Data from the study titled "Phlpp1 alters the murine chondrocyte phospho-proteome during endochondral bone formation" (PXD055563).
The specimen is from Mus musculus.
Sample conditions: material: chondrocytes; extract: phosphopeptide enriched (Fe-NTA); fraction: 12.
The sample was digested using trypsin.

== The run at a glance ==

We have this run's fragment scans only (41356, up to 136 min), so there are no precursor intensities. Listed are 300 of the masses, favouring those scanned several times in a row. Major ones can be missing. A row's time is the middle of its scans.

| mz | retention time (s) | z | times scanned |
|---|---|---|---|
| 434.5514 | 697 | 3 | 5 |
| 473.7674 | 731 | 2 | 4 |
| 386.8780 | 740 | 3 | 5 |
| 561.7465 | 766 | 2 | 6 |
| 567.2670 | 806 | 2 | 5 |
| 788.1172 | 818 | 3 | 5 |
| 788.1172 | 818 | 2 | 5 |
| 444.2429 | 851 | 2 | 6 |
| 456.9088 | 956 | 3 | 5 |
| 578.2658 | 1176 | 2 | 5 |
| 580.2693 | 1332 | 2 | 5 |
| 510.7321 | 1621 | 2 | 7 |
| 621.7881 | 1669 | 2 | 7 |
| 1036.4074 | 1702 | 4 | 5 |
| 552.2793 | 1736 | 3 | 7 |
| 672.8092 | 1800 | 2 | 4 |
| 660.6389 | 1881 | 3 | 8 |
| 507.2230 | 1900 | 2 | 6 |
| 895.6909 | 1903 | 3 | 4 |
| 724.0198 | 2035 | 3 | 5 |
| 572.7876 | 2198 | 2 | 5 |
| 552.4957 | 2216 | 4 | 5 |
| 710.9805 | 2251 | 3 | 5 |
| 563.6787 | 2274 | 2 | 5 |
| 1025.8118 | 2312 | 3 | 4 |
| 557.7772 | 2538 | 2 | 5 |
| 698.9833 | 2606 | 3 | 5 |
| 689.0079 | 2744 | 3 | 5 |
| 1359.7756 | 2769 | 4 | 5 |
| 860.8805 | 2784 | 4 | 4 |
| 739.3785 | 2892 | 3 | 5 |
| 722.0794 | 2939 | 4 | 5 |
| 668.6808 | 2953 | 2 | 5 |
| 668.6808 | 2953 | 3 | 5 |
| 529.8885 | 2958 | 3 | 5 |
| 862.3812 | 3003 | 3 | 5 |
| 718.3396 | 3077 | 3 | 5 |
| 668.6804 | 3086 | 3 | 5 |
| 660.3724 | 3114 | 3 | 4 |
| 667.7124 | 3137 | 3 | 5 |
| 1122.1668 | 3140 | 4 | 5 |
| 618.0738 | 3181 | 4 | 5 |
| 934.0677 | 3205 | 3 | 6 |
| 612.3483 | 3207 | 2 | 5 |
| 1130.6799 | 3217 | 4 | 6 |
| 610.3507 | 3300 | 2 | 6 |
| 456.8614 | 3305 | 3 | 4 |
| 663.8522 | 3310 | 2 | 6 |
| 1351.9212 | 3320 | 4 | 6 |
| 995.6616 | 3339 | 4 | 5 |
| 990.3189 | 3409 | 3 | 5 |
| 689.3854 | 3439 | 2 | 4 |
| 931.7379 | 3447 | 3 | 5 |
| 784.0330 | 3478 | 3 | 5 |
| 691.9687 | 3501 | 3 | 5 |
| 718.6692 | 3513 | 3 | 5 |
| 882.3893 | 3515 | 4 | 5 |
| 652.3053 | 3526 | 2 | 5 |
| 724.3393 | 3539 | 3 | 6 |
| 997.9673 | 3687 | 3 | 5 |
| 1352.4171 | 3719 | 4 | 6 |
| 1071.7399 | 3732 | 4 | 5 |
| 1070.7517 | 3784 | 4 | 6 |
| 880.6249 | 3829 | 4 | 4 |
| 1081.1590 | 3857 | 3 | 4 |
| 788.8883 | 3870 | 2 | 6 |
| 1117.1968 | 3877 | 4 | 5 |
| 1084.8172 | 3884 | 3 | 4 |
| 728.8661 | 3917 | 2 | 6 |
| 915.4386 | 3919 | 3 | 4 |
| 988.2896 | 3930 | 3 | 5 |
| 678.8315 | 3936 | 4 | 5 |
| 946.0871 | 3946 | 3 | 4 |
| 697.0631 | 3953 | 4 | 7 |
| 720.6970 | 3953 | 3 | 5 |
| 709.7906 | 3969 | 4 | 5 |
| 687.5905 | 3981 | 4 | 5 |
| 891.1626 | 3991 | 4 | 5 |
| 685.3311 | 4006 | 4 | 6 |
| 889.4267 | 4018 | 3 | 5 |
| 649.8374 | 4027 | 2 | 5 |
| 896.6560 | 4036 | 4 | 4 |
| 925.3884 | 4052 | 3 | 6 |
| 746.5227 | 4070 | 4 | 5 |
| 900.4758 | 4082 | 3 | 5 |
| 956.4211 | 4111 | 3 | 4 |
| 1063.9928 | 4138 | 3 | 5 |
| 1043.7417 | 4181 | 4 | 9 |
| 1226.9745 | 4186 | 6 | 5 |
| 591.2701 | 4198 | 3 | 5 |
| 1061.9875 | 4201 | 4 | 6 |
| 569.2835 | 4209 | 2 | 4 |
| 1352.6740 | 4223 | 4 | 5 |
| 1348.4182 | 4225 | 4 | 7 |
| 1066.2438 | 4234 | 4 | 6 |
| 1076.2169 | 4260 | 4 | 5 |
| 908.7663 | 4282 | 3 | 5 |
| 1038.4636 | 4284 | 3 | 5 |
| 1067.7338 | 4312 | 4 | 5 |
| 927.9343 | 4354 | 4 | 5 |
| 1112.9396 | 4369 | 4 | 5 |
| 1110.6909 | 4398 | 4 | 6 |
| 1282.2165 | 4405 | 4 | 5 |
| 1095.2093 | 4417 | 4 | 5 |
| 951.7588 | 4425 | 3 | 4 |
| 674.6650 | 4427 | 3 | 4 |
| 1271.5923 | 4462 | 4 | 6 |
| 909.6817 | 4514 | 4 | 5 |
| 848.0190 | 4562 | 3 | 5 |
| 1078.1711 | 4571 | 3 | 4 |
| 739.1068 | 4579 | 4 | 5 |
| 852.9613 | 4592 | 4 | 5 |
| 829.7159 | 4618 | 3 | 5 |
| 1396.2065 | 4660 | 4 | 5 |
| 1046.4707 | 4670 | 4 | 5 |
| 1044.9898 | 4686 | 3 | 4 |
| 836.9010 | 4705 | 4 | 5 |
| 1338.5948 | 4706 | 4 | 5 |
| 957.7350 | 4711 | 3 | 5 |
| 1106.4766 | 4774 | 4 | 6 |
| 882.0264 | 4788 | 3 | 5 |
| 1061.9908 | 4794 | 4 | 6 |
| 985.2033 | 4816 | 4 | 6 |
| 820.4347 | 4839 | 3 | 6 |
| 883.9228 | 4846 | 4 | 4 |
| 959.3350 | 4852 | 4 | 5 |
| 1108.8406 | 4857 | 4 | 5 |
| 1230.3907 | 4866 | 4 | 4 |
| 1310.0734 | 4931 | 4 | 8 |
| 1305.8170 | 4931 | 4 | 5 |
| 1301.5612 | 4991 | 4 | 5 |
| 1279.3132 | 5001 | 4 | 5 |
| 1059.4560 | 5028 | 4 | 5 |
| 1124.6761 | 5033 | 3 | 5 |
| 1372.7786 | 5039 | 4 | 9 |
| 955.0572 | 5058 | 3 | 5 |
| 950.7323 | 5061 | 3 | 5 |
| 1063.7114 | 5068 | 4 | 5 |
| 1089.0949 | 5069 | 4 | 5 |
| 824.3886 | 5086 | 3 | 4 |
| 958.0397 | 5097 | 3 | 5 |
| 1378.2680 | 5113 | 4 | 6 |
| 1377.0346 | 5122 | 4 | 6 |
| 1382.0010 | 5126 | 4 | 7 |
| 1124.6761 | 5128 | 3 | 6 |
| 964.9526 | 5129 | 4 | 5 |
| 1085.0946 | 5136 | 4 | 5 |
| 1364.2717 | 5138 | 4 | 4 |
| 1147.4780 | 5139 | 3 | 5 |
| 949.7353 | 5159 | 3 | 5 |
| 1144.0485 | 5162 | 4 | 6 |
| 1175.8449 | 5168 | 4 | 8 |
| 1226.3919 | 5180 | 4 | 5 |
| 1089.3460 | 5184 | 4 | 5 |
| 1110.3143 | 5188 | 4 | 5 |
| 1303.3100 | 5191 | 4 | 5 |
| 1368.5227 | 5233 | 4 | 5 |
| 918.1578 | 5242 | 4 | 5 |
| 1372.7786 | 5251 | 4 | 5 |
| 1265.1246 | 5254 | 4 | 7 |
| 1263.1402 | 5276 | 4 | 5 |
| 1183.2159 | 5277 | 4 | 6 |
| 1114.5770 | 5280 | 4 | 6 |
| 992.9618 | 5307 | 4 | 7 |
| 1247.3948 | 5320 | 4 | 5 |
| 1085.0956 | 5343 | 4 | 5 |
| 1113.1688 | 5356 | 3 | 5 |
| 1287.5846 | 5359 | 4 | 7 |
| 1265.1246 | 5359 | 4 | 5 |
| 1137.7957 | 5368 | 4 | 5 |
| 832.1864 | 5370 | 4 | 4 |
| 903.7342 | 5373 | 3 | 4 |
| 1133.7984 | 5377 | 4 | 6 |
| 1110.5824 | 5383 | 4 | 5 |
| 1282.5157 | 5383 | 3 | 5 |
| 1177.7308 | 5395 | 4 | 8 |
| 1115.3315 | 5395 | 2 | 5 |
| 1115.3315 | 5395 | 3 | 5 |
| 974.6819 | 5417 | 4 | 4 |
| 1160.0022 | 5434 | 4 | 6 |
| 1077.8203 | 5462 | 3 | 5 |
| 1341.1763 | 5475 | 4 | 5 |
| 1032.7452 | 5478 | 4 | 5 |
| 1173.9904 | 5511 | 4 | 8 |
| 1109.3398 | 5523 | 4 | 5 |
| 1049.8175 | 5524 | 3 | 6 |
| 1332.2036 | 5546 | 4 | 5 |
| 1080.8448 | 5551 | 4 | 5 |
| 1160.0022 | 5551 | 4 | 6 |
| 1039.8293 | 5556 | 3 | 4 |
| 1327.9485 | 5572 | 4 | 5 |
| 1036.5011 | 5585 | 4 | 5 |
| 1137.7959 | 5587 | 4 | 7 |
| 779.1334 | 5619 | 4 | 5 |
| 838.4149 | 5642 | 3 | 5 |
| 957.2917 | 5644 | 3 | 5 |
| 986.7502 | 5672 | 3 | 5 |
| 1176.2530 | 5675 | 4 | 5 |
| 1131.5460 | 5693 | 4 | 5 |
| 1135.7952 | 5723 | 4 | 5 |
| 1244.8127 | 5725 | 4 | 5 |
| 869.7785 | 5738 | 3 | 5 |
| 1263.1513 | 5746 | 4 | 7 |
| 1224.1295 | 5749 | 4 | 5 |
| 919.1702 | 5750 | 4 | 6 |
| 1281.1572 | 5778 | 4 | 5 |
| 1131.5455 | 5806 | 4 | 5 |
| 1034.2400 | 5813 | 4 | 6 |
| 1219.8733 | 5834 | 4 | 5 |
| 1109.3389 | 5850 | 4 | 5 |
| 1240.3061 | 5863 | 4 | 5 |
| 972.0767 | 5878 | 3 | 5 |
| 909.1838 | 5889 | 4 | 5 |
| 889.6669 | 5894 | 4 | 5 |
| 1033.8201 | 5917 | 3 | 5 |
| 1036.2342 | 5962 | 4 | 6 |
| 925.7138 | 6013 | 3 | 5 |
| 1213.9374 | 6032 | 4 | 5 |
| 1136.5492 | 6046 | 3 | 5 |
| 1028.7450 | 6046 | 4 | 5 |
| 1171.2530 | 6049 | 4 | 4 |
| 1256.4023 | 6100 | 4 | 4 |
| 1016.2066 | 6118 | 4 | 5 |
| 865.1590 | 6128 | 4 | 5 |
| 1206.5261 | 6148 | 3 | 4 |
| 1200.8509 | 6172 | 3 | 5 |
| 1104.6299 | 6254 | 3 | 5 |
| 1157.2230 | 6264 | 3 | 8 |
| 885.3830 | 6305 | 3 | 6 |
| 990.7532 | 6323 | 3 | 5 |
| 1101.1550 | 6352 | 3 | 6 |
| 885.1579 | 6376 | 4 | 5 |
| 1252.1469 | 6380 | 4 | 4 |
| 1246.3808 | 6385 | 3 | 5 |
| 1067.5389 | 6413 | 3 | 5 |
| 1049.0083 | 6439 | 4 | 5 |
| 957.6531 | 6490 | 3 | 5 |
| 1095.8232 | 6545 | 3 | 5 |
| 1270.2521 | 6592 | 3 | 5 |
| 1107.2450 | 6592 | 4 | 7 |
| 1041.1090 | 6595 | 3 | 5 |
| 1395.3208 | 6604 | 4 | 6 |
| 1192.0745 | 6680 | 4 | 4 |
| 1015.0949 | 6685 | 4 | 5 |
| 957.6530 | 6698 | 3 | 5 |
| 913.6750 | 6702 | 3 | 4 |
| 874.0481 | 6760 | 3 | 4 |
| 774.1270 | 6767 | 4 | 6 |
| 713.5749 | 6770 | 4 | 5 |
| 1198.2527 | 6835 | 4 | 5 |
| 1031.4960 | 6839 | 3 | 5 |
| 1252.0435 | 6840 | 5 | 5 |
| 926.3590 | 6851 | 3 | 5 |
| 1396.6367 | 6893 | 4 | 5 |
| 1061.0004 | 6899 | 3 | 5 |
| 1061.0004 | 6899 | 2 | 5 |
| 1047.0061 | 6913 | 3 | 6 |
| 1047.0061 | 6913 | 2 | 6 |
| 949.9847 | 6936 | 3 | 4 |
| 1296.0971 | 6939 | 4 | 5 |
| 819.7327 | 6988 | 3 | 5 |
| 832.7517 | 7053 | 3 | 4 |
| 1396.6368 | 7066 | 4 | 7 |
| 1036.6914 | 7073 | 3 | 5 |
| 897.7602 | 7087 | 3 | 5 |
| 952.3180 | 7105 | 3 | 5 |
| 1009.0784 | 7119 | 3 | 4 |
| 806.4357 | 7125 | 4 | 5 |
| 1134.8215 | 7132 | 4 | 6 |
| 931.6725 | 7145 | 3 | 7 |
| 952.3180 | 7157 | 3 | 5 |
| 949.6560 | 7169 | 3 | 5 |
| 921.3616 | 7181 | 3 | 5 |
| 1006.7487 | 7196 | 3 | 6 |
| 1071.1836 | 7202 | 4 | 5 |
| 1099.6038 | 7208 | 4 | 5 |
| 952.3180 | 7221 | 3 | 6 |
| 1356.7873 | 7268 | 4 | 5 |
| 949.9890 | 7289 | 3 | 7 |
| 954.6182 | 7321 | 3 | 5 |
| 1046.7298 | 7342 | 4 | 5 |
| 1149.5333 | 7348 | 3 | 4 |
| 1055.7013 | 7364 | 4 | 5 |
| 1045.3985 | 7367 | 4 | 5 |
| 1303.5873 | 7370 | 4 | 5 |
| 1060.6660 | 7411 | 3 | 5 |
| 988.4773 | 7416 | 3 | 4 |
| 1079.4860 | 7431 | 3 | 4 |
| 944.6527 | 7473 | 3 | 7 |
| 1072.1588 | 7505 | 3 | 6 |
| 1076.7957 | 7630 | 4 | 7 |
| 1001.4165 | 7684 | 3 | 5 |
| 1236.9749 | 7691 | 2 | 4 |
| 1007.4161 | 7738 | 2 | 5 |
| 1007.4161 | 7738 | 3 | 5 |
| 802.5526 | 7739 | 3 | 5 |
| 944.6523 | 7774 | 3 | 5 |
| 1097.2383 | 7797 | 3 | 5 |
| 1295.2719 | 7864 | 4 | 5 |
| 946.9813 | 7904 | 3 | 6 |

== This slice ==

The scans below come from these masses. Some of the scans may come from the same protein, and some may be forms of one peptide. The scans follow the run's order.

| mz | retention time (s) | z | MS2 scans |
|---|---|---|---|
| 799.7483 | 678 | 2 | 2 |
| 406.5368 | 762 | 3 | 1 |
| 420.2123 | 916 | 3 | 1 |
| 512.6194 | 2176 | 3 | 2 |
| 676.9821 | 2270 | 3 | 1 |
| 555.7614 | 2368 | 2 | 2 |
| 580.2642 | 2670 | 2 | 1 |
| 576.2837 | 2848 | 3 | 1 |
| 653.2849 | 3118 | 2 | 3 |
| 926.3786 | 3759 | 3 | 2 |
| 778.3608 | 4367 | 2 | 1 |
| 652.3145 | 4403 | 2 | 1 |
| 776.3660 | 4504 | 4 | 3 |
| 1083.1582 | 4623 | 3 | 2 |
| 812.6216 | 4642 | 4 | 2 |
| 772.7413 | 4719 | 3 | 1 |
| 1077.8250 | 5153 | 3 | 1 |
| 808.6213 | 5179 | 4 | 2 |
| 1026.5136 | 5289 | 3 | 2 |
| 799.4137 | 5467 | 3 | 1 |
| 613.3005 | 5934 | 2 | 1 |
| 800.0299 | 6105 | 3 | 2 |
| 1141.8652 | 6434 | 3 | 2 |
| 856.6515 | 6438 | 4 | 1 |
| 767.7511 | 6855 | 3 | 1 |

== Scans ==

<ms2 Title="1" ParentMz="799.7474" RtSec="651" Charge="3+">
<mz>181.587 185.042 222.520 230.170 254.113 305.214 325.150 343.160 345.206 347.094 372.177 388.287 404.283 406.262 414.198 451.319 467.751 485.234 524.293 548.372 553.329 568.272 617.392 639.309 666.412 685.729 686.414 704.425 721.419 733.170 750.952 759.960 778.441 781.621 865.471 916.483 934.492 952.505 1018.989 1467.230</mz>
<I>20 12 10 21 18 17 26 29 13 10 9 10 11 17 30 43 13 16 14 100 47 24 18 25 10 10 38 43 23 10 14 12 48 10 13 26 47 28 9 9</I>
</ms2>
Peak labels: y1 +K(+304.21) (451.319), y2 +P (548.372), b1 +(+304.21)-T (406.262), b2 +F (553.329), b4 +PA (721.419), b5 +G (778.441), b6 +S (865.471), b7 +S (952.505), y3-98 (617.392), y4-98 (704.425), b7-18 (934.492), LEE internal (372.177), tag ion (305.214)
Top candidate: (+304.21)-TFPAGSSLEEASLSS(+79.97)PK(+304.21) with an M+1 precursor (prob. 0.95)
Protein: HEAT repeat-containing protein 6 (Heatr6, Q6P1G0)

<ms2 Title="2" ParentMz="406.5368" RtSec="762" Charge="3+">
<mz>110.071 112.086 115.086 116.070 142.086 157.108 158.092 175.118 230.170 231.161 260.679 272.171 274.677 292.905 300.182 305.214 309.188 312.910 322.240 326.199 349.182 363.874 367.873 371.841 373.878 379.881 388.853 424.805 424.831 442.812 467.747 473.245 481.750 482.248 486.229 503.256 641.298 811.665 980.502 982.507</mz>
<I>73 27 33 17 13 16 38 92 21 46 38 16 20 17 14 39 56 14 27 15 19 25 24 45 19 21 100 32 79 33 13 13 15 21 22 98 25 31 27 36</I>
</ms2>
Peak labels: y1 +R (175.118), y3 +SS (349.182), y5 +PG (503.256), b1^2 +(+304.21)-R (231.161), b2^2 +S (274.677), y1-18 (157.108), y1-17 (158.092), y5-17 (486.229), b3-98^2 (309.188), prec-98^3 (373.878), imm(R-17) (112.086), tag ion (305.214)
Top candidate: (+304.21)-RSS(+79.97)PGSSR (prob. 0.95)
Protein: Nuclear receptor coactivator 6 (Ncoa6, Q9JL19)

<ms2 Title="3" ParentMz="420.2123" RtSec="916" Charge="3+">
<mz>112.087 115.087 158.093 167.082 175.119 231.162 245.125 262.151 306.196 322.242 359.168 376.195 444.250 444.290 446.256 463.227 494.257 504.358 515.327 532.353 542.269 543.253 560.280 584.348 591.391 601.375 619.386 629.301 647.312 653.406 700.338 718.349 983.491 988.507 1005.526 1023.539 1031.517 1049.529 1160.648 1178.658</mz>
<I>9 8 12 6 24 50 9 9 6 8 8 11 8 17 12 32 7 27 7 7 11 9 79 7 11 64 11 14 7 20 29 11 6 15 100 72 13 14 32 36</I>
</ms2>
Peak labels: y1 +R (175.119), y2 +S (262.151), y3 +N (376.195), y4 +S (463.227), y5 +P (560.280), b1^2 +(+304.21)-R (231.162), b2 +A (532.353), y1-17 (158.093), y2-17 (245.125), y3-17 (359.168), y5-18 (542.269), y5-17 (543.253), y6-98 (629.301), y7-98 (700.338), b2-17 (515.327), b3-98 (601.375), a2 (504.358), imm(R-17) (112.087)
Top candidate: (+304.21)-RAS(+79.97)PSNSR (prob. 0.99)
Protein: Nuclear receptor coactivator 6 (Ncoa6, Q9JL19)

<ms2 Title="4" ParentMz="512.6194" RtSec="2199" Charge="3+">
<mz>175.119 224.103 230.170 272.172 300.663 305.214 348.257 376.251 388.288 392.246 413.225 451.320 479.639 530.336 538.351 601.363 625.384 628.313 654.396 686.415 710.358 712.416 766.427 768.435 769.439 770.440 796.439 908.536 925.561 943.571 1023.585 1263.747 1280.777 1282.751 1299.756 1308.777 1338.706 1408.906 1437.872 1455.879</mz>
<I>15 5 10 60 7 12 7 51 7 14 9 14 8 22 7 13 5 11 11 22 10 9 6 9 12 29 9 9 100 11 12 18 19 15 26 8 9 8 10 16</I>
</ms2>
Peak labels: y1 +K(+304.21) (451.320), y2 +S (538.351), y3 +S (625.384), y4 +S (712.416), y6 +PV (908.536), b2 +(+304.21)-RS(+79.97) (628.313), b2-98 (530.336), tag ion (305.214)
Top candidate: (+304.21)-RS(+79.97)PVSSSK(+304.21) (prob. 0.90)
Protein: Nuclear receptor coactivator 6 (Ncoa6, Q9JL19)

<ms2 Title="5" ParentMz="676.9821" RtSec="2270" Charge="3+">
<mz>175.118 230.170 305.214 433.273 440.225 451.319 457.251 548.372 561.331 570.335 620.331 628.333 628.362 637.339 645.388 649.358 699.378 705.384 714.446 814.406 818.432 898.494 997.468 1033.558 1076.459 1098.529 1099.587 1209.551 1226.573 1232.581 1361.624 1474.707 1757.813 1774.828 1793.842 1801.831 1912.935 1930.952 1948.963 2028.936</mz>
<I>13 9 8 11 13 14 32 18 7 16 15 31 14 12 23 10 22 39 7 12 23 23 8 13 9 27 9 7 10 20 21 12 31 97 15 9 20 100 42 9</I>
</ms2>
Peak labels: y1 +R (175.118), y4 +PGQ (457.251), y5 +L (570.335), y6 +E (699.378), y7 +D (814.406), b3 +(+304.21)-RED (705.384), y4-17 (440.225), y9-98 (997.468), y11-98 (1226.573), b8-98 (1232.581), b9-98 (1361.624), b10-98 (1474.707), prec (2028.936), tag ion (305.214)
Top candidate: (+304.21)-REDQTNS(+79.97)DELPGQR (prob. 0.90); or (+304.21)-REDQT(+79.97)NSDELPGQR (prob. 0.05)
Same sequence; the site is what is uncertain.
Protein: Surfeit locus protein 2 (Surf2, P09926)

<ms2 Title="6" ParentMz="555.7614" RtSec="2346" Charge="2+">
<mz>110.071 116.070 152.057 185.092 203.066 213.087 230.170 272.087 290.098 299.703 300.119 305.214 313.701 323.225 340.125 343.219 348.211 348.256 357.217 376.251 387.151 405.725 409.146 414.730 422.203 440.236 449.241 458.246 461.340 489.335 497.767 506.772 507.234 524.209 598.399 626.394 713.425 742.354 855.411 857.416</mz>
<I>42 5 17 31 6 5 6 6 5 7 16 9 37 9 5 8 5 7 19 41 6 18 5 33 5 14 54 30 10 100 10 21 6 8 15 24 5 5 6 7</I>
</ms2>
Peak labels: y1 +P (116.070), b1 +(+304.21)-A (376.251), b2 +L (489.335), b3 +H (626.394), b4 +S (713.425), b4^2 (357.217), b5^2 +D (414.730), y2-98 (185.092), y3-98 (300.119), y4-98 (387.151), y5-98 (524.209), b4-18^2 (348.211), b5-18^2 (405.725), b6-98^2 (449.241), a1 (348.256), a2 (461.340), a3 (598.399), prec-98^2 (506.772), SD internal (203.066), HSD internal (340.125), imm(H) (110.071), tag ion (305.214)
Top candidate: (+304.21)-ALHSDS(+79.97)P (prob. 0.99)
Protein: Zinc finger protein 513 (Znf513, Q6PD29)

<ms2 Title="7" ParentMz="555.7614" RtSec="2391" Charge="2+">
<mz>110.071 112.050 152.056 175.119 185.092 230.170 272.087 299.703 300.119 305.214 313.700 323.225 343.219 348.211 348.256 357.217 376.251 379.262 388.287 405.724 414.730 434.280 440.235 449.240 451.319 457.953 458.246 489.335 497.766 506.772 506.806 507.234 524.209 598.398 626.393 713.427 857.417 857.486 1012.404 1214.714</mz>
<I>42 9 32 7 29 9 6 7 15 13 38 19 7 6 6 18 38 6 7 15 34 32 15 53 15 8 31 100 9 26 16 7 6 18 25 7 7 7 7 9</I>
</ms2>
Same precursor as scan 6. Recurring here: that scan's b1, b2, b3, b4, b4^2 and b5^2.
Peak labels: b1 +(+304.21)-A (376.251), b2 +L (489.335), b3 +H (626.393), b4 +S (713.427), b4^2 (357.217), b5^2 +D (414.730), y2-98 (185.092), y3-98 (300.119), y5-98 (524.209), b4-18^2 (348.211), b5-18^2 (405.724), b6-98^2 (449.240), a1 (348.256), a3 (598.398), prec-98^2 (506.772), imm(H) (110.071), tag ion (305.214)
Top candidate: (+304.21)-ALHSDS(+79.97)P (prob. 0.99)
Protein: Zinc finger protein 513 (Znf513, Q6PD29)

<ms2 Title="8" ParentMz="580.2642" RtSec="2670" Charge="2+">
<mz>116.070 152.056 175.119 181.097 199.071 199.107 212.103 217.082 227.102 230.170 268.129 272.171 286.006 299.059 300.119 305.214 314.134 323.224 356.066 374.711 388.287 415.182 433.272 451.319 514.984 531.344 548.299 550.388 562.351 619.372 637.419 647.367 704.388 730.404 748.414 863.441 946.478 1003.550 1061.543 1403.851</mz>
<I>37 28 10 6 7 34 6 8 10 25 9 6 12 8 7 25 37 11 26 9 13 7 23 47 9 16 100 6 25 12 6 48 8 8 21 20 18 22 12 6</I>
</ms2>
Peak labels: y1 +P (116.070), b1 +(+304.21)-Q (433.272), b2 +D (548.299), b3 +V (647.367), b4 +T (748.414), b5 +D (863.441), y2-98 (199.107), y3-98 (314.134), y4-98 (415.182), b4-18 (730.404), b6-98 (946.478), a3 (619.372), TD-18 internal (199.071), TD internal (217.082), tag ion (305.214)
Top candidate: (+304.21)-QDVTDT(+79.97)P (prob. 0.99)
Protein: Programmed cell death protein 2 (Pdcd2, P46718)

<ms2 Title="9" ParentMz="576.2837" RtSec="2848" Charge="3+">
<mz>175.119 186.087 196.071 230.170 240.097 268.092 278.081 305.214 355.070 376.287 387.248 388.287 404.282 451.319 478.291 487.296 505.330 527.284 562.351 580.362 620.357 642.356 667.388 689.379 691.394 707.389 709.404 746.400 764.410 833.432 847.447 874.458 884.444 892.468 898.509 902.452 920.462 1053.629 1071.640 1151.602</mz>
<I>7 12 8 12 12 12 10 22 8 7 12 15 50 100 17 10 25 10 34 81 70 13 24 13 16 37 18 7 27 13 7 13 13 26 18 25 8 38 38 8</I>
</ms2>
Peak labels: y1 +K(+304.21) (451.319), y2 +E (580.362), y3 +E (709.404), b1 +(+304.21)-V (404.282), b2 +T (505.330), b3 +D (620.357), b4 +S (707.389), b5 +G (764.410), y2-18 (562.351), y3-18 (691.394), b4-18 (689.379), b5-18 (746.400), b6-18 (833.432), b7-98 (920.462), a1 (376.287), tag ion (305.214)
Top candidate: (+304.21)-VTDSGSS(+79.97)EEK(+304.21) (prob. 0.60); or (+304.21)-VTDSGS(+79.97)SEEK(+304.21) (prob. 0.40)
Same sequence; the site is what is uncertain.
Protein: Osteopontin (Spp1, P10923)

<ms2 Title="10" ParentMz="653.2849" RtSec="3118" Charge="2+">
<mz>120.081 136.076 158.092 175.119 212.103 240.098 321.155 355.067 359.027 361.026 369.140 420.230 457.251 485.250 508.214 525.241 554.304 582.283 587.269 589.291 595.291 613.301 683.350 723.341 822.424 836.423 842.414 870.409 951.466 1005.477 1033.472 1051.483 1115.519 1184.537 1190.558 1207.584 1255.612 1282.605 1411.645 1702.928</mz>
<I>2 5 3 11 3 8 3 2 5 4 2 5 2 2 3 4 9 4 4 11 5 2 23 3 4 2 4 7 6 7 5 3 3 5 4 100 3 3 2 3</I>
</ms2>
Peak labels: y1 +R (175.119), y3 +FY (485.250), y5 +PT (683.350), y6^2 +R (420.230), y1-17 (158.092), y2-17 (321.155), y6-17 (822.424), y7-17 (951.466), b2-98 (240.098), b3-98 (369.140), b4-98 (525.241), b6-98 (723.341), b7-98 (870.409), b8-98 (1033.472), imm(F) (120.081), imm(Y) (136.076)
Top candidate: (+42.01)-S(+79.97)QERPTFYR (prob. 0.99)
Protein: Mitogen-activated protein kinase 14 (Mapk14, P47811)

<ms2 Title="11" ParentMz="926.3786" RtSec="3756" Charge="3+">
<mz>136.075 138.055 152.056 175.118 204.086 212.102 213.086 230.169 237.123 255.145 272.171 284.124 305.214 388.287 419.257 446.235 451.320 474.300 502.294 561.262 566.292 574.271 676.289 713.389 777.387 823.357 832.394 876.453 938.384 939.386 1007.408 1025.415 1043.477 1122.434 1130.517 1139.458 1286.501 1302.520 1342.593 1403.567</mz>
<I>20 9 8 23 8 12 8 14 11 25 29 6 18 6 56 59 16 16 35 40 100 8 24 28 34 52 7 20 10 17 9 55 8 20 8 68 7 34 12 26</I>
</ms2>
Peak labels: y1 +R (175.118), y2 +P (272.171), y4 +SS (446.235), y5 +D (561.262), y6 +D (676.289), y7 +F (823.357), y8 +D (938.384), y9 +S (1025.415), y10 +N (1139.458), y11 +Y (1302.520), y12 +T (1403.567), b1 +(+304.21)-N (419.257), b2 +M(+15.99) (566.292), b4 +PN (777.387), b5 +V (876.453), y2-17 (255.145), y9-18 (1007.408), y10-17 (1122.434), b2-64 (502.294), b4-64 (713.389), PN internal (212.102), imm(Y) (136.075), tag ion (305.214)
Top candidate: (+304.21)-NM(+15.99)PNVS(+79.97)DSETYNSDFDDSSPR (prob. 0.60); or (+304.21)-NM(+15.99)PNVSDS(+79.97)ETYNSDFDDSSPR (prob. 0.40)
Same sequence; the site is what is uncertain.
Protein: Deoxynucleotidyltransferase terminal-interacting protein 2 (Dnttip2, Q8R2M2)

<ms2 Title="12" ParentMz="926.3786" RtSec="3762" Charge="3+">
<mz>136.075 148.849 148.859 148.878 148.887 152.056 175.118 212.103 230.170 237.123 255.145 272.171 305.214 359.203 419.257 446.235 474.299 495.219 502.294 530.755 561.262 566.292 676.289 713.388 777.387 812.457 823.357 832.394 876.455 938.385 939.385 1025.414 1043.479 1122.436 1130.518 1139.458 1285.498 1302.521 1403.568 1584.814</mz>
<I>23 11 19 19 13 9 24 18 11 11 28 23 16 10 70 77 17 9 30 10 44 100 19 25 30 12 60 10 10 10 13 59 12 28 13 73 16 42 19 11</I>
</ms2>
Peak labels: y1 +R (175.118), y2 +P (272.171), y3 +S (359.203), y4 +S (446.235), y5 +D (561.262), y6 +D (676.289), y7 +F (823.357), y8 +D (938.385), y9 +S (1025.414), y10 +N (1139.458), y11 +Y (1302.521), y12 +T (1403.568), b1 +(+304.21)-N (419.257), b2 +M(+15.99) (566.292), b4 +PN (777.387), b5 +V (876.455), y2-17 (255.145), y10-17 (1122.436), y11-17 (1285.498), b2-64 (502.294), b4-64 (713.388), b5-64 (812.457), PN internal (212.103), imm(Y) (136.075), tag ion (305.214)
Top candidate: (+304.21)-NM(+15.99)PNVS(+79.97)DSETYNSDFDDSSPR (prob. 0.95)
Protein: Deoxynucleotidyltransferase terminal-interacting protein 2 (Dnttip2, Q8R2M2)

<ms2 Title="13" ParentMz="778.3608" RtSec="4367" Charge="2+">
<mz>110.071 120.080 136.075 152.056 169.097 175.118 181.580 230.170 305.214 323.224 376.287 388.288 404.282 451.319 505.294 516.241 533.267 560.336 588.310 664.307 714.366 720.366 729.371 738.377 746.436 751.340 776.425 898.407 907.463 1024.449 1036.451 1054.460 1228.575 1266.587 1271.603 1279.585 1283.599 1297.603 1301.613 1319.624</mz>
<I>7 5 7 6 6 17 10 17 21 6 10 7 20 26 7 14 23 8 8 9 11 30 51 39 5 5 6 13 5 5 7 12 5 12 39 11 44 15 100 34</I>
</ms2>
Peak labels: y1 +R (175.118), y5 (533.267), y6 +M (664.307), y7 +S (751.340), y8 +F (898.407), b1 +(+304.21)-V (404.282), y5-17 (516.241), y10-98 (1054.460), b3-98 (560.336), a1 (376.287), prec-98^2 (729.371), imm(F) (120.080), tag ion (305.214)
Top candidate: (+304.21)-VSS(+79.97)FSMPSSSR (prob. 0.75); or (+304.21)-VS(+79.97)SFSMPSSSR (prob. 0.25)
Same sequence; the site is what is uncertain.
Protein: Inositol 1,4,5-trisphosphate-gated calcium channel ITPR3 (Itpr3, P70227)

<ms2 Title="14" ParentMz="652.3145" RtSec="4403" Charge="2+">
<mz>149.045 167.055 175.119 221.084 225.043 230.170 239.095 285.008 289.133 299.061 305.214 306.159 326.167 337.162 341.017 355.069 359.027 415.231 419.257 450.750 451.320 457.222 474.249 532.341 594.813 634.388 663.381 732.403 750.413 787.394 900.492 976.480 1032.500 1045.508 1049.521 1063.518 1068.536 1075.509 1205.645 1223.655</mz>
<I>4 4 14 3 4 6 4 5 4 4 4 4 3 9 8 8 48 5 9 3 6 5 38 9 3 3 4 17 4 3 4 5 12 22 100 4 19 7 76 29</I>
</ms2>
Peak labels: y1 +R (175.119), y2 +M (306.159), y4 +PA (474.249), b1 +(+304.21)-N (419.257), b2 +L (532.341), b3 +M (663.381), y2-17 (289.133), y4-17 (457.222), y7-98 (787.394), b4-98 (732.403), b6-98 (900.492), tag ion (305.214)
Top candidate: (+304.21)-NLMS(+79.97)PAMR (prob. 0.99)
Protein: Nuclear receptor coactivator 6 (Ncoa6, Q9JL19)

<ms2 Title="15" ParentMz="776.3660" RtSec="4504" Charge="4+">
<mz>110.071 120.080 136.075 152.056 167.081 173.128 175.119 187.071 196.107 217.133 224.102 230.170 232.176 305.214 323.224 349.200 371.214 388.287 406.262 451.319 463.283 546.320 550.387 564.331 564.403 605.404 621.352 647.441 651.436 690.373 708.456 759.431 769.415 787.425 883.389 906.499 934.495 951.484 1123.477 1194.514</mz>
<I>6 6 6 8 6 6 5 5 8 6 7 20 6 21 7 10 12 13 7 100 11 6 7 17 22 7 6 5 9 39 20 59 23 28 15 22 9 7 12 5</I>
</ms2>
Peak labels: y1 +K(+304.21) (451.319), y2 +L (564.403), y3 +S (651.436), y4 +G (708.456), b1 +(+304.21)-T (406.262), b2 +G (463.283), b3 +T (564.331), b4 +G (621.352), b14^2 (883.389), y16-98^2 (951.484), b3-18 (546.320), b5-98 (690.373), b6-98 (787.425), b7-98 (934.495), EG internal (187.071), imm(F) (120.080), tag ion (305.214)
Top candidate: (+304.21)-TGTGS(+79.97)PFAGNS(+79.97)PAREGEQDAGSLK(+304.21) (prob. 0.99)
Protein: Zinc finger CCCH domain-containing protein 4 (Zc3h4, Q6ZPZ3)

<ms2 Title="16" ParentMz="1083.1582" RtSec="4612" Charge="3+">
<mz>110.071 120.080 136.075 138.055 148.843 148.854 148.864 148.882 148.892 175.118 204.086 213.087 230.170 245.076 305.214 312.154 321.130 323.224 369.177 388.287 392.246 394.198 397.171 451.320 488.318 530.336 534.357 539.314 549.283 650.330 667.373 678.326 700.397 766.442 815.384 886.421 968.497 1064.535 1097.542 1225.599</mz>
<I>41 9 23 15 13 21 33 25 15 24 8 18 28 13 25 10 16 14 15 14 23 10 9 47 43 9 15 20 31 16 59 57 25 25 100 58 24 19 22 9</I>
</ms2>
Peak labels: y1 +K(+304.21) (451.320), b1 +(+304.21)-S (392.246), b2 +F (539.314), b3 +Q (667.373), b4 +V (766.442), b6 +SD (968.497), b7 +E (1097.542), b8 +Q (1225.599), y2-64 (534.357), imm(H) (110.071), imm(F) (120.080), imm(Y) (136.075), tag ion (305.214)
Top candidate: (+304.21)-SFQVSDEQYPDATDEDLTS(+79.97)HM(+15.99)K(+304.21) (prob. 0.50); or (+304.21)-SFQVSDEQYPDATDEDLT(+79.97)SHM(+15.99)K(+304.21) (prob. 0.20); or (+304.21)-SFQVSDEQY(+79.97)PDATDEDLTSHM(+15.99)K(+304.21) (prob. 0.10); or (+304.21)-SFQVSDEQYPDAT(+79.97)DEDLTSHM(+15.99)K(+304.21) (prob. 0.10)
Same sequence; the site is what is uncertain.
Protein: Osteopontin (Spp1, P10923)

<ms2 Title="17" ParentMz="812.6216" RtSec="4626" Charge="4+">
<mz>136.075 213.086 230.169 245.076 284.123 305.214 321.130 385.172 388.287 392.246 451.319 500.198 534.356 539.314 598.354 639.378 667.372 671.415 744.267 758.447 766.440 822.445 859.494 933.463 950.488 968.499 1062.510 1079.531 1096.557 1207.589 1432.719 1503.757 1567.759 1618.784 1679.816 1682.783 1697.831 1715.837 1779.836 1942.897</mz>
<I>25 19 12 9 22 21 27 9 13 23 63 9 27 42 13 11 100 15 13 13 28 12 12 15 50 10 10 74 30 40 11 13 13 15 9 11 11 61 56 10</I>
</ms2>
Peak labels: y1 +K(+304.21) (451.319), y2 +M(+15.99) (598.354), y4 +SH (822.445), y11 (1567.759), y12 +D (1682.783), y13 +P (1779.836), y14 +Y (1942.897), b1 +(+304.21)-S (392.246), b2 +F (539.314), b3 +Q (667.372), b4 +V (766.440), y2-64 (534.356), y3-64 (671.415), y4-64 (758.447), y5-64 (859.494), y10-64 (1432.719), y11-64 (1503.757), y12-64 (1618.784), y13-64 (1715.837), b6-98 (950.488), b7-98 (1079.531), b8-98 (1207.589), a3 (639.378), PD internal (213.086), DE internal (245.076), PDA internal (284.123), PDAT internal (385.172), PDATD internal (500.198), imm(Y) (136.075), tag ion (305.214)
Top candidate: (+304.21)-SFQVS(+79.97)DEQYPDATDEDLTSHM(+15.99)K(+304.21) (prob. 0.99)
Protein: Osteopontin (Spp1, P10923)

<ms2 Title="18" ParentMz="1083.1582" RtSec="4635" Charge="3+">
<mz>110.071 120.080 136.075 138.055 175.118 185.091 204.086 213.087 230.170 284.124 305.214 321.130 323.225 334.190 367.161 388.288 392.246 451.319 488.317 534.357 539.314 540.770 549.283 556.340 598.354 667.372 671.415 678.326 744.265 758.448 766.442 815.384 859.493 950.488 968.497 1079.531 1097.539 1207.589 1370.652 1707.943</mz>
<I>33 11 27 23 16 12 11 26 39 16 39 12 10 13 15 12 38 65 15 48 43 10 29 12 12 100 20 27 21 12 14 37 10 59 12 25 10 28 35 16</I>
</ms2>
Peak labels: y1 +K(+304.21) (451.319), y2 +M(+15.99) (598.354), b1 +(+304.21)-S (392.246), b2 +F (539.314), b3 +Q (667.372), b4 +V (766.442), y2-64 (534.357), y3-64 (671.415), y4-64 (758.448), y5-64 (859.493), b6-98 (950.488), b7-98 (1079.531), b8-98 (1207.589), b9-98 (1370.652), PD-28 internal (185.091), PD internal (213.087), PDA internal (284.124), imm(H) (110.071), imm(F) (120.080), imm(Y) (136.075), tag ion (305.214)
Top candidate: (+304.21)-SFQVS(+79.97)DEQYPDATDEDLTSHM(+15.99)K(+304.21) (prob. 0.40); or (+304.21)-SFQVSDEQYPDATDEDLTS(+79.97)HM(+15.99)K(+304.21) (prob. 0.30); or (+304.21)-SFQVSDEQYPDATDEDLT(+79.97)SHM(+15.99)K(+304.21) (prob. 0.15); or (+304.21)-SFQVSDEQYPDAT(+79.97)DEDLTSHM(+15.99)K(+304.21) (prob. 0.05)
Same sequence; the site is what is uncertain.
Protein: Osteopontin (Spp1, P10923)

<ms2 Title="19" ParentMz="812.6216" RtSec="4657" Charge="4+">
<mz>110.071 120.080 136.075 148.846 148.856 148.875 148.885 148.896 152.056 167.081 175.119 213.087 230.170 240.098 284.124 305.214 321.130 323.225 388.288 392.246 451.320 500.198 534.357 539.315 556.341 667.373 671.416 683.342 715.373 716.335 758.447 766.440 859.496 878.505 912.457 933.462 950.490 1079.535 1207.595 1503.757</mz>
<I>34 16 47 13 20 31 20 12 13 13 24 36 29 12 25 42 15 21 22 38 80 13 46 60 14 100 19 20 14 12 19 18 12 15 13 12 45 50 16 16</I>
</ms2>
Same precursor as scan 17. Recurring here: that scan's b1, b2, b3, b4 and y1.
Peak labels: y1 +K(+304.21) (451.320), b1 +(+304.21)-S (392.246), b2 +F (539.315), b3 +Q (667.373), b4 +V (766.440), y2-64 (534.357), y3-64 (671.416), y4-64 (758.447), y5-64 (859.496), y11-64 (1503.757), b6-98 (950.490), b7-98 (1079.535), b8-98 (1207.595), PD internal (213.087), PDA internal (284.124), PDATD internal (500.198), imm(H) (110.071), imm(F) (120.080), imm(Y) (136.075), tag ion (305.214)
Top candidate: (+304.21)-SFQVS(+79.97)DEQYPDATDEDLTSHM(+15.99)K(+304.21) (prob. 0.90)
Protein: Osteopontin (Spp1, P10923)

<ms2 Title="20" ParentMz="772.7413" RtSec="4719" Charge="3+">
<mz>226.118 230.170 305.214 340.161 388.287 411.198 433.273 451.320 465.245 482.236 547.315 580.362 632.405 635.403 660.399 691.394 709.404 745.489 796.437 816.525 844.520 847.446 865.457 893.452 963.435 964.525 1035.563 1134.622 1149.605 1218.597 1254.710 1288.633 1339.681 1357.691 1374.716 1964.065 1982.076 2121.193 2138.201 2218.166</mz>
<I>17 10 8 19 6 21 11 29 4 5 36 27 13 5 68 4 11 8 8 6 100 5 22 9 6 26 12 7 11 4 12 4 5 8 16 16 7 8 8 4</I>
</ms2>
Peak labels: y1 +K(+304.21) (451.320), y2 +E (580.362), y3 +E (709.404), y4 +S (796.437), y5 +S(+79.97) (963.435), b1 +(+304.21)-Q (433.273), b2 +N (547.315), b3 +L (660.399), b5 +LA (844.520), b9 (1254.710), y3-18 (691.394), y5-98 (865.457), y6-98 (964.525), y7-98 (1035.563), y8-98 (1149.605), y10-98 (1374.716), a3 (632.405), a5 (816.525), PQ internal (226.118), PQN internal (340.161), APQN internal (411.198), tag ion (305.214)
Top candidate: (+304.21)-QNLLAPQNAVS(+79.97)SEEK(+304.21) (prob. 0.95); or (+304.21)-QNLLAPQNAVSS(+79.97)EEK(+304.21) (prob. 0.05)
Same sequence; the site is what is uncertain.
Protein: Osteopontin (Spp1, P10923)

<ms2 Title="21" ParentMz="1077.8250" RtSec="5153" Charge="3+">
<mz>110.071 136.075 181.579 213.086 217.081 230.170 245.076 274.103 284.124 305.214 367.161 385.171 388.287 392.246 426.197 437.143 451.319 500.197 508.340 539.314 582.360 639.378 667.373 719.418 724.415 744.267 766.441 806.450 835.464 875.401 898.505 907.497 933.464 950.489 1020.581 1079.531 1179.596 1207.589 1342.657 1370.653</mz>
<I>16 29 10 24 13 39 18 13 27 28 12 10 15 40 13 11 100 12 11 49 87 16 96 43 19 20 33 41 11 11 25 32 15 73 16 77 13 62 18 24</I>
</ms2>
Relative to scan 17, this peptide measures about 16.00 Da lighter. Recurring here: that scan's b1, b2, b3, b4 and y1. Shifted by that mass: scan 17's y2 to 582.360, y4 to 806.450.
Peak labels: y1 +K(+304.21) (451.319), y2 +M (582.360), y3 +H (719.418), y4 +S (806.450), y5 +T (907.497), y6 +L (1020.581), b1 +(+304.21)-S (392.246), b2 +F (539.314), b3 +Q (667.373), b4 +V (766.441), b5-98 (835.464), b6-98 (950.489), b7-98 (1079.531), b8-98 (1207.589), b9-98 (1370.653), a3 (639.378), PD internal (213.086), TD internal (217.081), DE internal (245.076), PDA internal (284.124), PDAT internal (385.171), PDATD internal (500.197), imm(H) (110.071), imm(Y) (136.075), tag ion (305.214)
Top candidate: (+304.21)-SFQVS(+79.97)DEQYPDATDEDLTSHMK(+304.21) (prob. 0.99)
Protein: Osteopontin (Spp1, P10923)

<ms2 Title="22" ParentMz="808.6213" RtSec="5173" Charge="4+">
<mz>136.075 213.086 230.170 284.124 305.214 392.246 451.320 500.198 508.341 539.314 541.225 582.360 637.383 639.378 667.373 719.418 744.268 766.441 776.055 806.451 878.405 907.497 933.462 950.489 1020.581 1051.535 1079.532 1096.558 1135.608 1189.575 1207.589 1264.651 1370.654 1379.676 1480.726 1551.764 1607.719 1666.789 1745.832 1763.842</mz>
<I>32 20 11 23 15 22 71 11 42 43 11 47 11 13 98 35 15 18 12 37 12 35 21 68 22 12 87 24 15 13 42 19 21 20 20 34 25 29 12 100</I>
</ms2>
Same neutral mass as scan 21, in a different charge state and at about the same time. The peaks in common include that scan's b3, b4, y1, y2, y3, y4, y5 and y6.
Peak labels: y1 +K(+304.21) (451.320), y2 +M (582.360), y3 +H (719.418), y4 +S (806.451), y5 +T (907.497), y6 +L (1020.581), y7 +D (1135.608), y8 +E (1264.651), y9 +D (1379.676), y10 +T (1480.726), y11 +A (1551.764), y12 +D (1666.789), y13 +P (1763.842), b1 +(+304.21)-S (392.246), b2 +F (539.314), b3 +Q (667.373), b4 +V (766.441), y13-18 (1745.832), b6-98 (950.489), b7-98 (1079.532), b8-98 (1207.589), b9-98 (1370.654), a3 (639.378), PD internal (213.086), PDA internal (284.124), PDATD internal (500.198), imm(Y) (136.075), tag ion (305.214)
Top candidate: (+304.21)-SFQVS(+79.97)DEQYPDATDEDLTSHMK(+304.21) (prob. 0.99)
Protein: Osteopontin (Spp1, P10923)

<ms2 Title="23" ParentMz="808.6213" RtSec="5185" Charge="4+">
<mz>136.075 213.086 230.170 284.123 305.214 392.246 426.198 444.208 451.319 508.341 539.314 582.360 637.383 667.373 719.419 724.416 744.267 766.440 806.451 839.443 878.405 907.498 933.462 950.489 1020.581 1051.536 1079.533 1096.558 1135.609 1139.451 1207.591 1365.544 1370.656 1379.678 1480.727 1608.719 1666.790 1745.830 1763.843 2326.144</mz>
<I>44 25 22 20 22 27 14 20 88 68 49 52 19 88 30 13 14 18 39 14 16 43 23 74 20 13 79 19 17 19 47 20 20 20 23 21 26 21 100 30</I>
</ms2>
Same precursor as scan 22 and at about the same time. Recurring here: that scan's y4, y5, y6, y7, y9, y10, y12 and y13.
Peak labels: y1 +K(+304.21) (451.319), y2 +M (582.360), y3 +H (719.419), y4 +S (806.451), y5 +T (907.498), y6 +L (1020.581), y7 +D (1135.609), y9 +DE (1379.678), y10 +T (1480.727), y12 +DA (1666.790), y13 +P (1763.843), b1 +(+304.21)-S (392.246), b2 +F (539.314), b3 +Q (667.373), b4 +V (766.440), y13-18 (1745.830), b6-98 (950.489), b7-98 (1079.533), b8-98 (1207.591), b9-98 (1370.656), PD internal (213.086), PDA internal (284.123), imm(Y) (136.075), tag ion (305.214)
Top candidate: (+304.21)-SFQVS(+79.97)DEQYPDATDEDLTSHMK(+304.21) (prob. 0.99)
Protein: Osteopontin (Spp1, P10923)

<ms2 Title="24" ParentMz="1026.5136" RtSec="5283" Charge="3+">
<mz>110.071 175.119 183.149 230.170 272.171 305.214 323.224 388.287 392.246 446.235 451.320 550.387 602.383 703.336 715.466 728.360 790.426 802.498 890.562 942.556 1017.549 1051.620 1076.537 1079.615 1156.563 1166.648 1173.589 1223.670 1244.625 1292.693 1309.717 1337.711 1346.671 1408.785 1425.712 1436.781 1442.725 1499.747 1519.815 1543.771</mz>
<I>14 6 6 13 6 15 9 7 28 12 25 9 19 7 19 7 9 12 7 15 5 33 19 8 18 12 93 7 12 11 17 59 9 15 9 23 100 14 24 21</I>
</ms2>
Peak labels: y1 +R (175.119), y2 +P (272.171), y4 +SS (446.235), y6 +QE (703.336), y9 +PYL (1076.537), y10 +P (1173.589), y11 +A (1244.625), y13 +PT (1442.725), y14 +T (1543.771), b1 +(+304.21)-S (392.246), b3 +PL (602.383), b4 +L (715.466), b5 +S (802.498), y10-17 (1156.563), b7-98 (942.556), b8-98 (1079.615), b9-98 (1166.648), b10-98 (1223.670), b11-98 (1337.711), b12-98 (1436.781), PPYLQE internal (728.360), imm(H) (110.071), tag ion (305.214)
Top candidate: (+304.21)-SPLLSAS(+79.97)HSGNVTPTAPPYLQESSPR (prob. 0.85); or (+304.21)-SPLLSASHS(+79.97)GNVTPTAPPYLQESSPR (prob. 0.10)
Same sequence; the site is what is uncertain.
Protein: Type 2 phosphatidylinositol 4,5-bisphosphate 4-phosphatase (Pip4p2, Q9CZX7)

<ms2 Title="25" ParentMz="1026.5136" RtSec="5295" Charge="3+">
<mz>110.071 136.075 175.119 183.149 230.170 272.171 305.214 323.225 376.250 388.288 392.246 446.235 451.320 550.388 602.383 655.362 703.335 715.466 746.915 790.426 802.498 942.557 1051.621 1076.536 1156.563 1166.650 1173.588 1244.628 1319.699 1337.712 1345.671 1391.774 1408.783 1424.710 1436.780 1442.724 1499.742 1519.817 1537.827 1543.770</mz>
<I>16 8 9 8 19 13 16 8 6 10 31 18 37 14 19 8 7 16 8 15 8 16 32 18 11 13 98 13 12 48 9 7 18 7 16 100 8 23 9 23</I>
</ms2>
The same precursor as scan 24 and at about the same time. Shared peaks include that scan's y2, y4, y6, y9, y10, y11, y13 and y14.
Peak labels: y1 +R (175.119), y2 +P (272.171), y4 +SS (446.235), y6 +QE (703.335), y9 +PYL (1076.536), y10 +P (1173.588), y11 +A (1244.628), y12 +T (1345.671), y13 +P (1442.724), y14 +T (1543.770), b1 +(+304.21)-S (392.246), b3 +PL (602.383), b4 +L (715.466), b5 +S (802.498), y10-17 (1156.563), y13-18 (1424.710), b7-98 (942.557), b9-98 (1166.650), b11-98 (1337.712), b12-98 (1436.780), b13-98 (1537.827), imm(H) (110.071), imm(Y) (136.075), tag ion (305.214)
Top candidate: (+304.21)-SPLLSAS(+79.97)HSGNVTPTAPPYLQESSPR (prob. 0.85); or (+304.21)-SPLLSASHS(+79.97)GNVTPTAPPYLQESSPR (prob. 0.10)
Same sequence; the site is what is uncertain.
Protein: Type 2 phosphatidylinositol 4,5-bisphosphate 4-phosphatase (Pip4p2, Q9CZX7)

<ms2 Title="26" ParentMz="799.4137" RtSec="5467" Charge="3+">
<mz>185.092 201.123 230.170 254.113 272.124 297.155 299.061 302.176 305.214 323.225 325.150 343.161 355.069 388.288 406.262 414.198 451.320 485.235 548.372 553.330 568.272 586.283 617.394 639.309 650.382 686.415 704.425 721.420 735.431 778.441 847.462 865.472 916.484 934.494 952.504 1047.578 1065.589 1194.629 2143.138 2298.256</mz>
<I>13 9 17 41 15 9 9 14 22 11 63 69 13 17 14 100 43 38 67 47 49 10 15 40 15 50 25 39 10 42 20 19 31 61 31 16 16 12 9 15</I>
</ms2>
Peak labels: y1 +K(+304.21) (451.320), y2 +P (548.372), b1 +(+304.21)-T (406.262), b2 +F (553.330), b3 +P (650.382), b4 +A (721.420), b5 +G (778.441), b6 +S (865.472), b7 +S (952.504), b8 +L (1065.589), b9 +E (1194.629), y3-98 (617.394), y4-98 (704.425), b6-18 (847.462), b7-18 (934.494), b8-18 (1047.578), SL internal (201.123), tag ion (305.214)
Top candidate: (+304.21)-TFPAGSSLEEASLSS(+79.97)PK(+304.21) (prob. 0.95)
Protein: HEAT repeat-containing protein 6 (Heatr6, Q6P1G0)

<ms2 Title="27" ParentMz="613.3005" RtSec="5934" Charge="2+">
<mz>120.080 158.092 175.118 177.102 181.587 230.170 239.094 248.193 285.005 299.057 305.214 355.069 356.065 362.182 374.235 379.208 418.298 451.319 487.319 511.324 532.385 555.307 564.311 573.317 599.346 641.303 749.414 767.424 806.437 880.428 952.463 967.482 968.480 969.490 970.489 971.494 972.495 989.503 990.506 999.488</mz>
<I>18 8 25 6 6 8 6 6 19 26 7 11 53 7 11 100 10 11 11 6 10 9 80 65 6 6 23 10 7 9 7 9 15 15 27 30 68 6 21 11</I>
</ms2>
Peak labels: y1 +R (175.118), y3 +GF (379.208), y5 +FD (641.303), y1-17 (158.092), y3-17 (362.182), b2-98 (487.319), b4-98 (749.414), b5-98 (806.437), prec-98^2 (564.311), imm(F) (120.080), tag ion (305.214)
Top candidate: (+304.21)-S(+79.97)IFDGFR (prob. 0.98)
Protein: UBX domain-containing protein 7 (Ubxn7, G5E8R8)

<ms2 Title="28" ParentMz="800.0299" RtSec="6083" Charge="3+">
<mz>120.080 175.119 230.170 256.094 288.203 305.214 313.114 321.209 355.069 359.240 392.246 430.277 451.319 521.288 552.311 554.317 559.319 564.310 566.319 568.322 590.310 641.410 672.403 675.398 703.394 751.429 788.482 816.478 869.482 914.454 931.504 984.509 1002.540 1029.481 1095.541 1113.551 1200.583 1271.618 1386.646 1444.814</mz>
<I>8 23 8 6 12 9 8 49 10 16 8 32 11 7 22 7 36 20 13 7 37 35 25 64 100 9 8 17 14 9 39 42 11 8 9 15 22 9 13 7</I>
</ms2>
Peak labels: y1 +R (175.119), y2 +I (288.203), y3 +A (359.240), y4 +A (430.277), y5 +E (559.319), y6 +L (672.403), b1 +(+304.21)-S (392.246), b2 +E (521.288), b5 +S(+79.97)LI (914.454), b6 +D (1029.481), y8-98 (869.482), y9-98 (984.509), y10-98 (1113.551), y11-98 (1200.583), y12-98 (1271.618), y13-98 (1386.646), b3-98 (590.310), b4-98 (703.394), b5-98 (816.478), b6-98 (931.504), b7-98 (1002.540), tag ion (305.214)
Top candidate: (+304.21)-SES(+79.97)LIDASEDS(+79.97)QLEAAIR (prob. 0.99)
Protein: UBX domain-containing protein 7 (Ubxn7, G5E8R8)

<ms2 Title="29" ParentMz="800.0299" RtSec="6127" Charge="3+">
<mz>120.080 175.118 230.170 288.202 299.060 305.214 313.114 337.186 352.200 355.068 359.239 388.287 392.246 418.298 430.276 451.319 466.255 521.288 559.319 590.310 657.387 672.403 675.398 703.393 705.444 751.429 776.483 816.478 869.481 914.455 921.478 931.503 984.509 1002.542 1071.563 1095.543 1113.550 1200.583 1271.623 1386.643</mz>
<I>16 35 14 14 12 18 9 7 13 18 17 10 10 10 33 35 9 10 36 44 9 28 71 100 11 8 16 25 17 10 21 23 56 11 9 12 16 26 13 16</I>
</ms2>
The same precursor as scan 28. Recurring here: that scan's b2, b5, y1, y2, y3, y4, y5 and y6.
Peak labels: y1 +R (175.118), y2 +I (288.202), y3 +A (359.239), y4 +A (430.276), y5 +E (559.319), y6 +L (672.403), b1 +(+304.21)-S (392.246), b2 +E (521.288), b5 +S(+79.97)LI (914.455), y8-98 (869.481), y9-98 (984.509), y10-98 (1113.550), y11-98 (1200.583), y12-98 (1271.623), y13-98 (1386.643), b3-98 (590.310), b4-98 (703.393), b5-98 (816.478), b6-98 (931.503), b7-98 (1002.542), tag ion (305.214)
Top candidate: (+304.21)-SES(+79.97)LIDASEDS(+79.97)QLEAAIR (prob. 0.99)
Protein: UBX domain-containing protein 7 (Ubxn7, G5E8R8)

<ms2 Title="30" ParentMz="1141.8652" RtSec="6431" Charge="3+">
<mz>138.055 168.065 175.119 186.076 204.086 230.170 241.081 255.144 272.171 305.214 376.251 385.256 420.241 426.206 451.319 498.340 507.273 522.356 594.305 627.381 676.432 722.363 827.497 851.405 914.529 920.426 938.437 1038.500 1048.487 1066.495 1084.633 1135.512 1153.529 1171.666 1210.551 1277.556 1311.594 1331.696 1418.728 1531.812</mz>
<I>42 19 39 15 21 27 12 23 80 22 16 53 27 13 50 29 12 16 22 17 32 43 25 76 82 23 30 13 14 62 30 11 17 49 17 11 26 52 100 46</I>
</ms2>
Peak labels: y1 +R (175.119), y2 +P (272.171), y3 +L (385.256), y4 +I (498.340), y5 +E (627.381), y7 +SL (827.497), y8 +S (914.529), y10 +GI (1084.633), y11 +S (1171.666), y12 +C(+57.02) (1331.696), y13 +S (1418.728), y14 +L (1531.812), b1 +(+304.21)-D (420.241), b2 +S (507.273), b3 +S (594.305), b4 +Q (722.363), b5 +E (851.405), b6 +S (938.437), b7 +Q (1066.495), b8 +S (1153.529), b9 +G (1210.551), b10 +T (1311.594), y2-17 (255.144), b6-18 (920.426), b7-18 (1048.487), b8-18 (1135.512), a7 (1038.500), tag ion (305.214)
Top candidate: (+304.21)-DSSQESQSGTVS(+79.97)DAELSC(+57.02)SGISSLEILPR (prob. 0.95)
Protein: Deoxynucleotidyltransferase terminal-interacting protein 2 (Dnttip2, Q8R2M2)

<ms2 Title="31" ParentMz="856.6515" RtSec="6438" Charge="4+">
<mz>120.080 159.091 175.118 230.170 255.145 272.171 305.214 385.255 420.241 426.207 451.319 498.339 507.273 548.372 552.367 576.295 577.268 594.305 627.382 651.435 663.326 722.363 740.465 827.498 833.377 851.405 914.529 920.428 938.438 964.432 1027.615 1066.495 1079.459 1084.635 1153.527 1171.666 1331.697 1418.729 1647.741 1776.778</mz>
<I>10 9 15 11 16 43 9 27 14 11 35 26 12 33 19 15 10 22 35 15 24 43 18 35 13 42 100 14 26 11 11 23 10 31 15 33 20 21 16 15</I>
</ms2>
The same neutral mass as scan 30, in a different charge state and at about the same time. A modification may sit on another residue here, which would move the fragments between the two sites. Recurring here: scan 30's y4, y5, y7, y8, y10, y11, y12 and y13.
Peak labels: y1 +R (175.118), y2 +P (272.171), y3 +L (385.255), y4 +I (498.339), y5 +E (627.382), y6 +L (740.465), y7 +S (827.498), y8 +S (914.529), y9 +I (1027.615), y10 +G (1084.635), y11 +S (1171.666), y12 +C(+57.02) (1331.697), y13 +S (1418.729), b1 +(+304.21)-D (420.241), b2 +S (507.273), b3 +S (594.305), b4 +Q (722.363), b5 +E (851.405), b6 +S (938.438), b7 +Q (1066.495), b8 +S (1153.527), y2-17 (255.145), b3-18 (576.295), b6-18 (920.428), tag ion (305.214)
Top candidate: (+304.21)-DSSQESQSGT(+79.97)VSDAELSC(+57.02)SGISSLEILPR (prob. 0.50); or (+304.21)-DSSQESQSGTVS(+79.97)DAELSC(+57.02)SGISSLEILPR (prob. 0.45)
Same sequence; the site is what is uncertain.
Protein: Deoxynucleotidyltransferase terminal-interacting protein 2 (Dnttip2, Q8R2M2)

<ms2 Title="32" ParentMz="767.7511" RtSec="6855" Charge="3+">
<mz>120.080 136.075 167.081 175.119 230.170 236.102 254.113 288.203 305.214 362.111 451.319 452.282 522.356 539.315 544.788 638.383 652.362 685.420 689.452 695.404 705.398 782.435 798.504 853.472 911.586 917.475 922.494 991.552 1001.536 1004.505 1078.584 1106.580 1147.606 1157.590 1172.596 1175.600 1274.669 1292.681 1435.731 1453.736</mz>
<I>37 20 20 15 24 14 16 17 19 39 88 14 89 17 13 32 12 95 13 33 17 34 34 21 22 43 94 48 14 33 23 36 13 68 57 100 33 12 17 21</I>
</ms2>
Peak labels: y1 +K(+304.21) (451.319), y2 +A (522.356), y3 +Y (685.420), y4 +L (798.504), y5 +L (911.586), b1 +(+304.21)-F (452.282), b2 +S (539.315), b3 +V (638.383), b4 +G (695.404), b5 +S (782.435), b6 +A (853.472), b7-98 (922.494), b9-98 (1106.580), b11-98 (1292.681), imm(F) (120.080), imm(Y) (136.075), tag ion (305.214)
Top candidate: (+304.21)-FSVGSAS(+79.97)PSSVLLYAK(+304.21) (prob. 0.95)
Protein: Dihydroxyacetone phosphate acyltransferase (Gnpat, P98192)

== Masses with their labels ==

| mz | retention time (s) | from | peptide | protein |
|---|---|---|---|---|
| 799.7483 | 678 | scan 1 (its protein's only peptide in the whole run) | (+304.21)-TFPAGSSLEEASLSS(+79.97)PK(+304.21) with an M+1 precursor | Heatr6 (rests on one peptide) |
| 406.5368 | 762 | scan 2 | (+304.21)-RSS(+79.97)PGSSR | Ncoa6 |
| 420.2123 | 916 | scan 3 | (+304.21)-RAS(+79.97)PSNSR | Ncoa6 |
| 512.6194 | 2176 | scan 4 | (+304.21)-RS(+79.97)PVSSSK(+304.21) | Ncoa6 |
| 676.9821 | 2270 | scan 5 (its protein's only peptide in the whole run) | (+304.21)-REDQTNS(+79.97)DELPGQR (site uncertain) | Surf2 (rests on one peptide) |
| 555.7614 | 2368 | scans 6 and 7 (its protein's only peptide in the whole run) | (+304.21)-ALHSDS(+79.97)P | Znf513 (rests on one peptide) |
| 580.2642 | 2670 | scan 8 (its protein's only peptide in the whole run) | (+304.21)-QDVTDT(+79.97)P | Pdcd2 (rests on one peptide) |
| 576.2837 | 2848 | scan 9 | (+304.21)-VTDSGSS(+79.97)EEK(+304.21) (site uncertain) | Spp1 |
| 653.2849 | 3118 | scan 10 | (+42.01)-S(+79.97)QERPTFYR | Mapk14 |
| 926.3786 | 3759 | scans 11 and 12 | (+304.21)-NM(+15.99)PNVS(+79.97)DSETYNSDFDDSSPR | Dnttip2 |
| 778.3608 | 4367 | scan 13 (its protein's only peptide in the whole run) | (+304.21)-VSS(+79.97)FSMPSSSR (site uncertain) | Itpr3 (rests on one peptide) |
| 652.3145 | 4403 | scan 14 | (+304.21)-NLMS(+79.97)PAMR | Ncoa6 |
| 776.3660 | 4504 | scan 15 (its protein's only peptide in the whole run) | (+304.21)-TGTGS(+79.97)PFAGNS(+79.97)PAREGEQDAGSLK(+304.21) | Zc3h4 (rests on one peptide) |
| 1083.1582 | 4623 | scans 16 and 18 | (+304.21)-SFQVSDEQYPDATDEDLTS(+79.97)HM(+15.99)K(+304.21) (site uncertain) | Spp1 |
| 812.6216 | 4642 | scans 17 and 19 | (+304.21)-SFQVS(+79.97)DEQYPDATDEDLTSHM(+15.99)K(+304.21) | Spp1 |
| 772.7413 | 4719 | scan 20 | (+304.21)-QNLLAPQNAVS(+79.97)SEEK(+304.21) (site uncertain) | Spp1 |
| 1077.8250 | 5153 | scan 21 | (+304.21)-SFQVS(+79.97)DEQYPDATDEDLTSHMK(+304.21) | Spp1 |
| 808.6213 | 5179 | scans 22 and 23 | (+304.21)-SFQVS(+79.97)DEQYPDATDEDLTSHMK(+304.21) | Spp1 |
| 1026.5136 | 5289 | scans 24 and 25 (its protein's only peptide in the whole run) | (+304.21)-SPLLSAS(+79.97)HSGNVTPTAPPYLQESSPR (site uncertain) | Pip4p2 (rests on one peptide) |
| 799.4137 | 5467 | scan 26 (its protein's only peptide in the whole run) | (+304.21)-TFPAGSSLEEASLSS(+79.97)PK(+304.21) | Heatr6 (rests on one peptide) |
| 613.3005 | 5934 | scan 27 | (+304.21)-S(+79.97)IFDGFR | Ubxn7 |
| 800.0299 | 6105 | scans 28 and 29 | (+304.21)-SES(+79.97)LIDASEDS(+79.97)QLEAAIR | Ubxn7 |
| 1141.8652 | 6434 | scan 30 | (+304.21)-DSSQESQSGTVS(+79.97)DAELSC(+57.02)SGISSLEILPR | Dnttip2 |
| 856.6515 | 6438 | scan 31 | (+304.21)-DSSQESQSGT(+79.97)VSDAELSC(+57.02)SGISSLEILPR (site uncertain) | Dnttip2 |
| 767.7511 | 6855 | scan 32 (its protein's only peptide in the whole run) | (+304.21)-FSVGSAS(+79.97)PSSVLLYAK(+304.21) | Gnpat (rests on one peptide) |

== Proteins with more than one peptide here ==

- Scans 2, 3, 4 and 14: 4 peptides of Nuclear receptor coactivator 6 (Ncoa6, Q9JL19). These scans cover residues 1327-1342, 1482-1489 and 1811-1818 of its 2067 residues.
- Scans 9, 16, 17, 18, 19, 20, 21, 22 and 23: 3 peptides of Osteopontin (Spp1, P10923). These scans cover residues 21-30, 51-65 and 158-179 of its 294 residues.
- Scans 11, 12, 30 and 31: 2 peptides of Deoxynucleotidyltransferase terminal-interacting protein 2 (Dnttip2, Q8R2M2). These scans cover residues 162-190 and 243-263 of its 758 residues.
- Scans 27, 28 and 29: 2 peptides of UBX domain-containing protein 7 (Ubxn7, G5E8R8). These scans cover residues 106-112 and 278-295 of its 489 residues.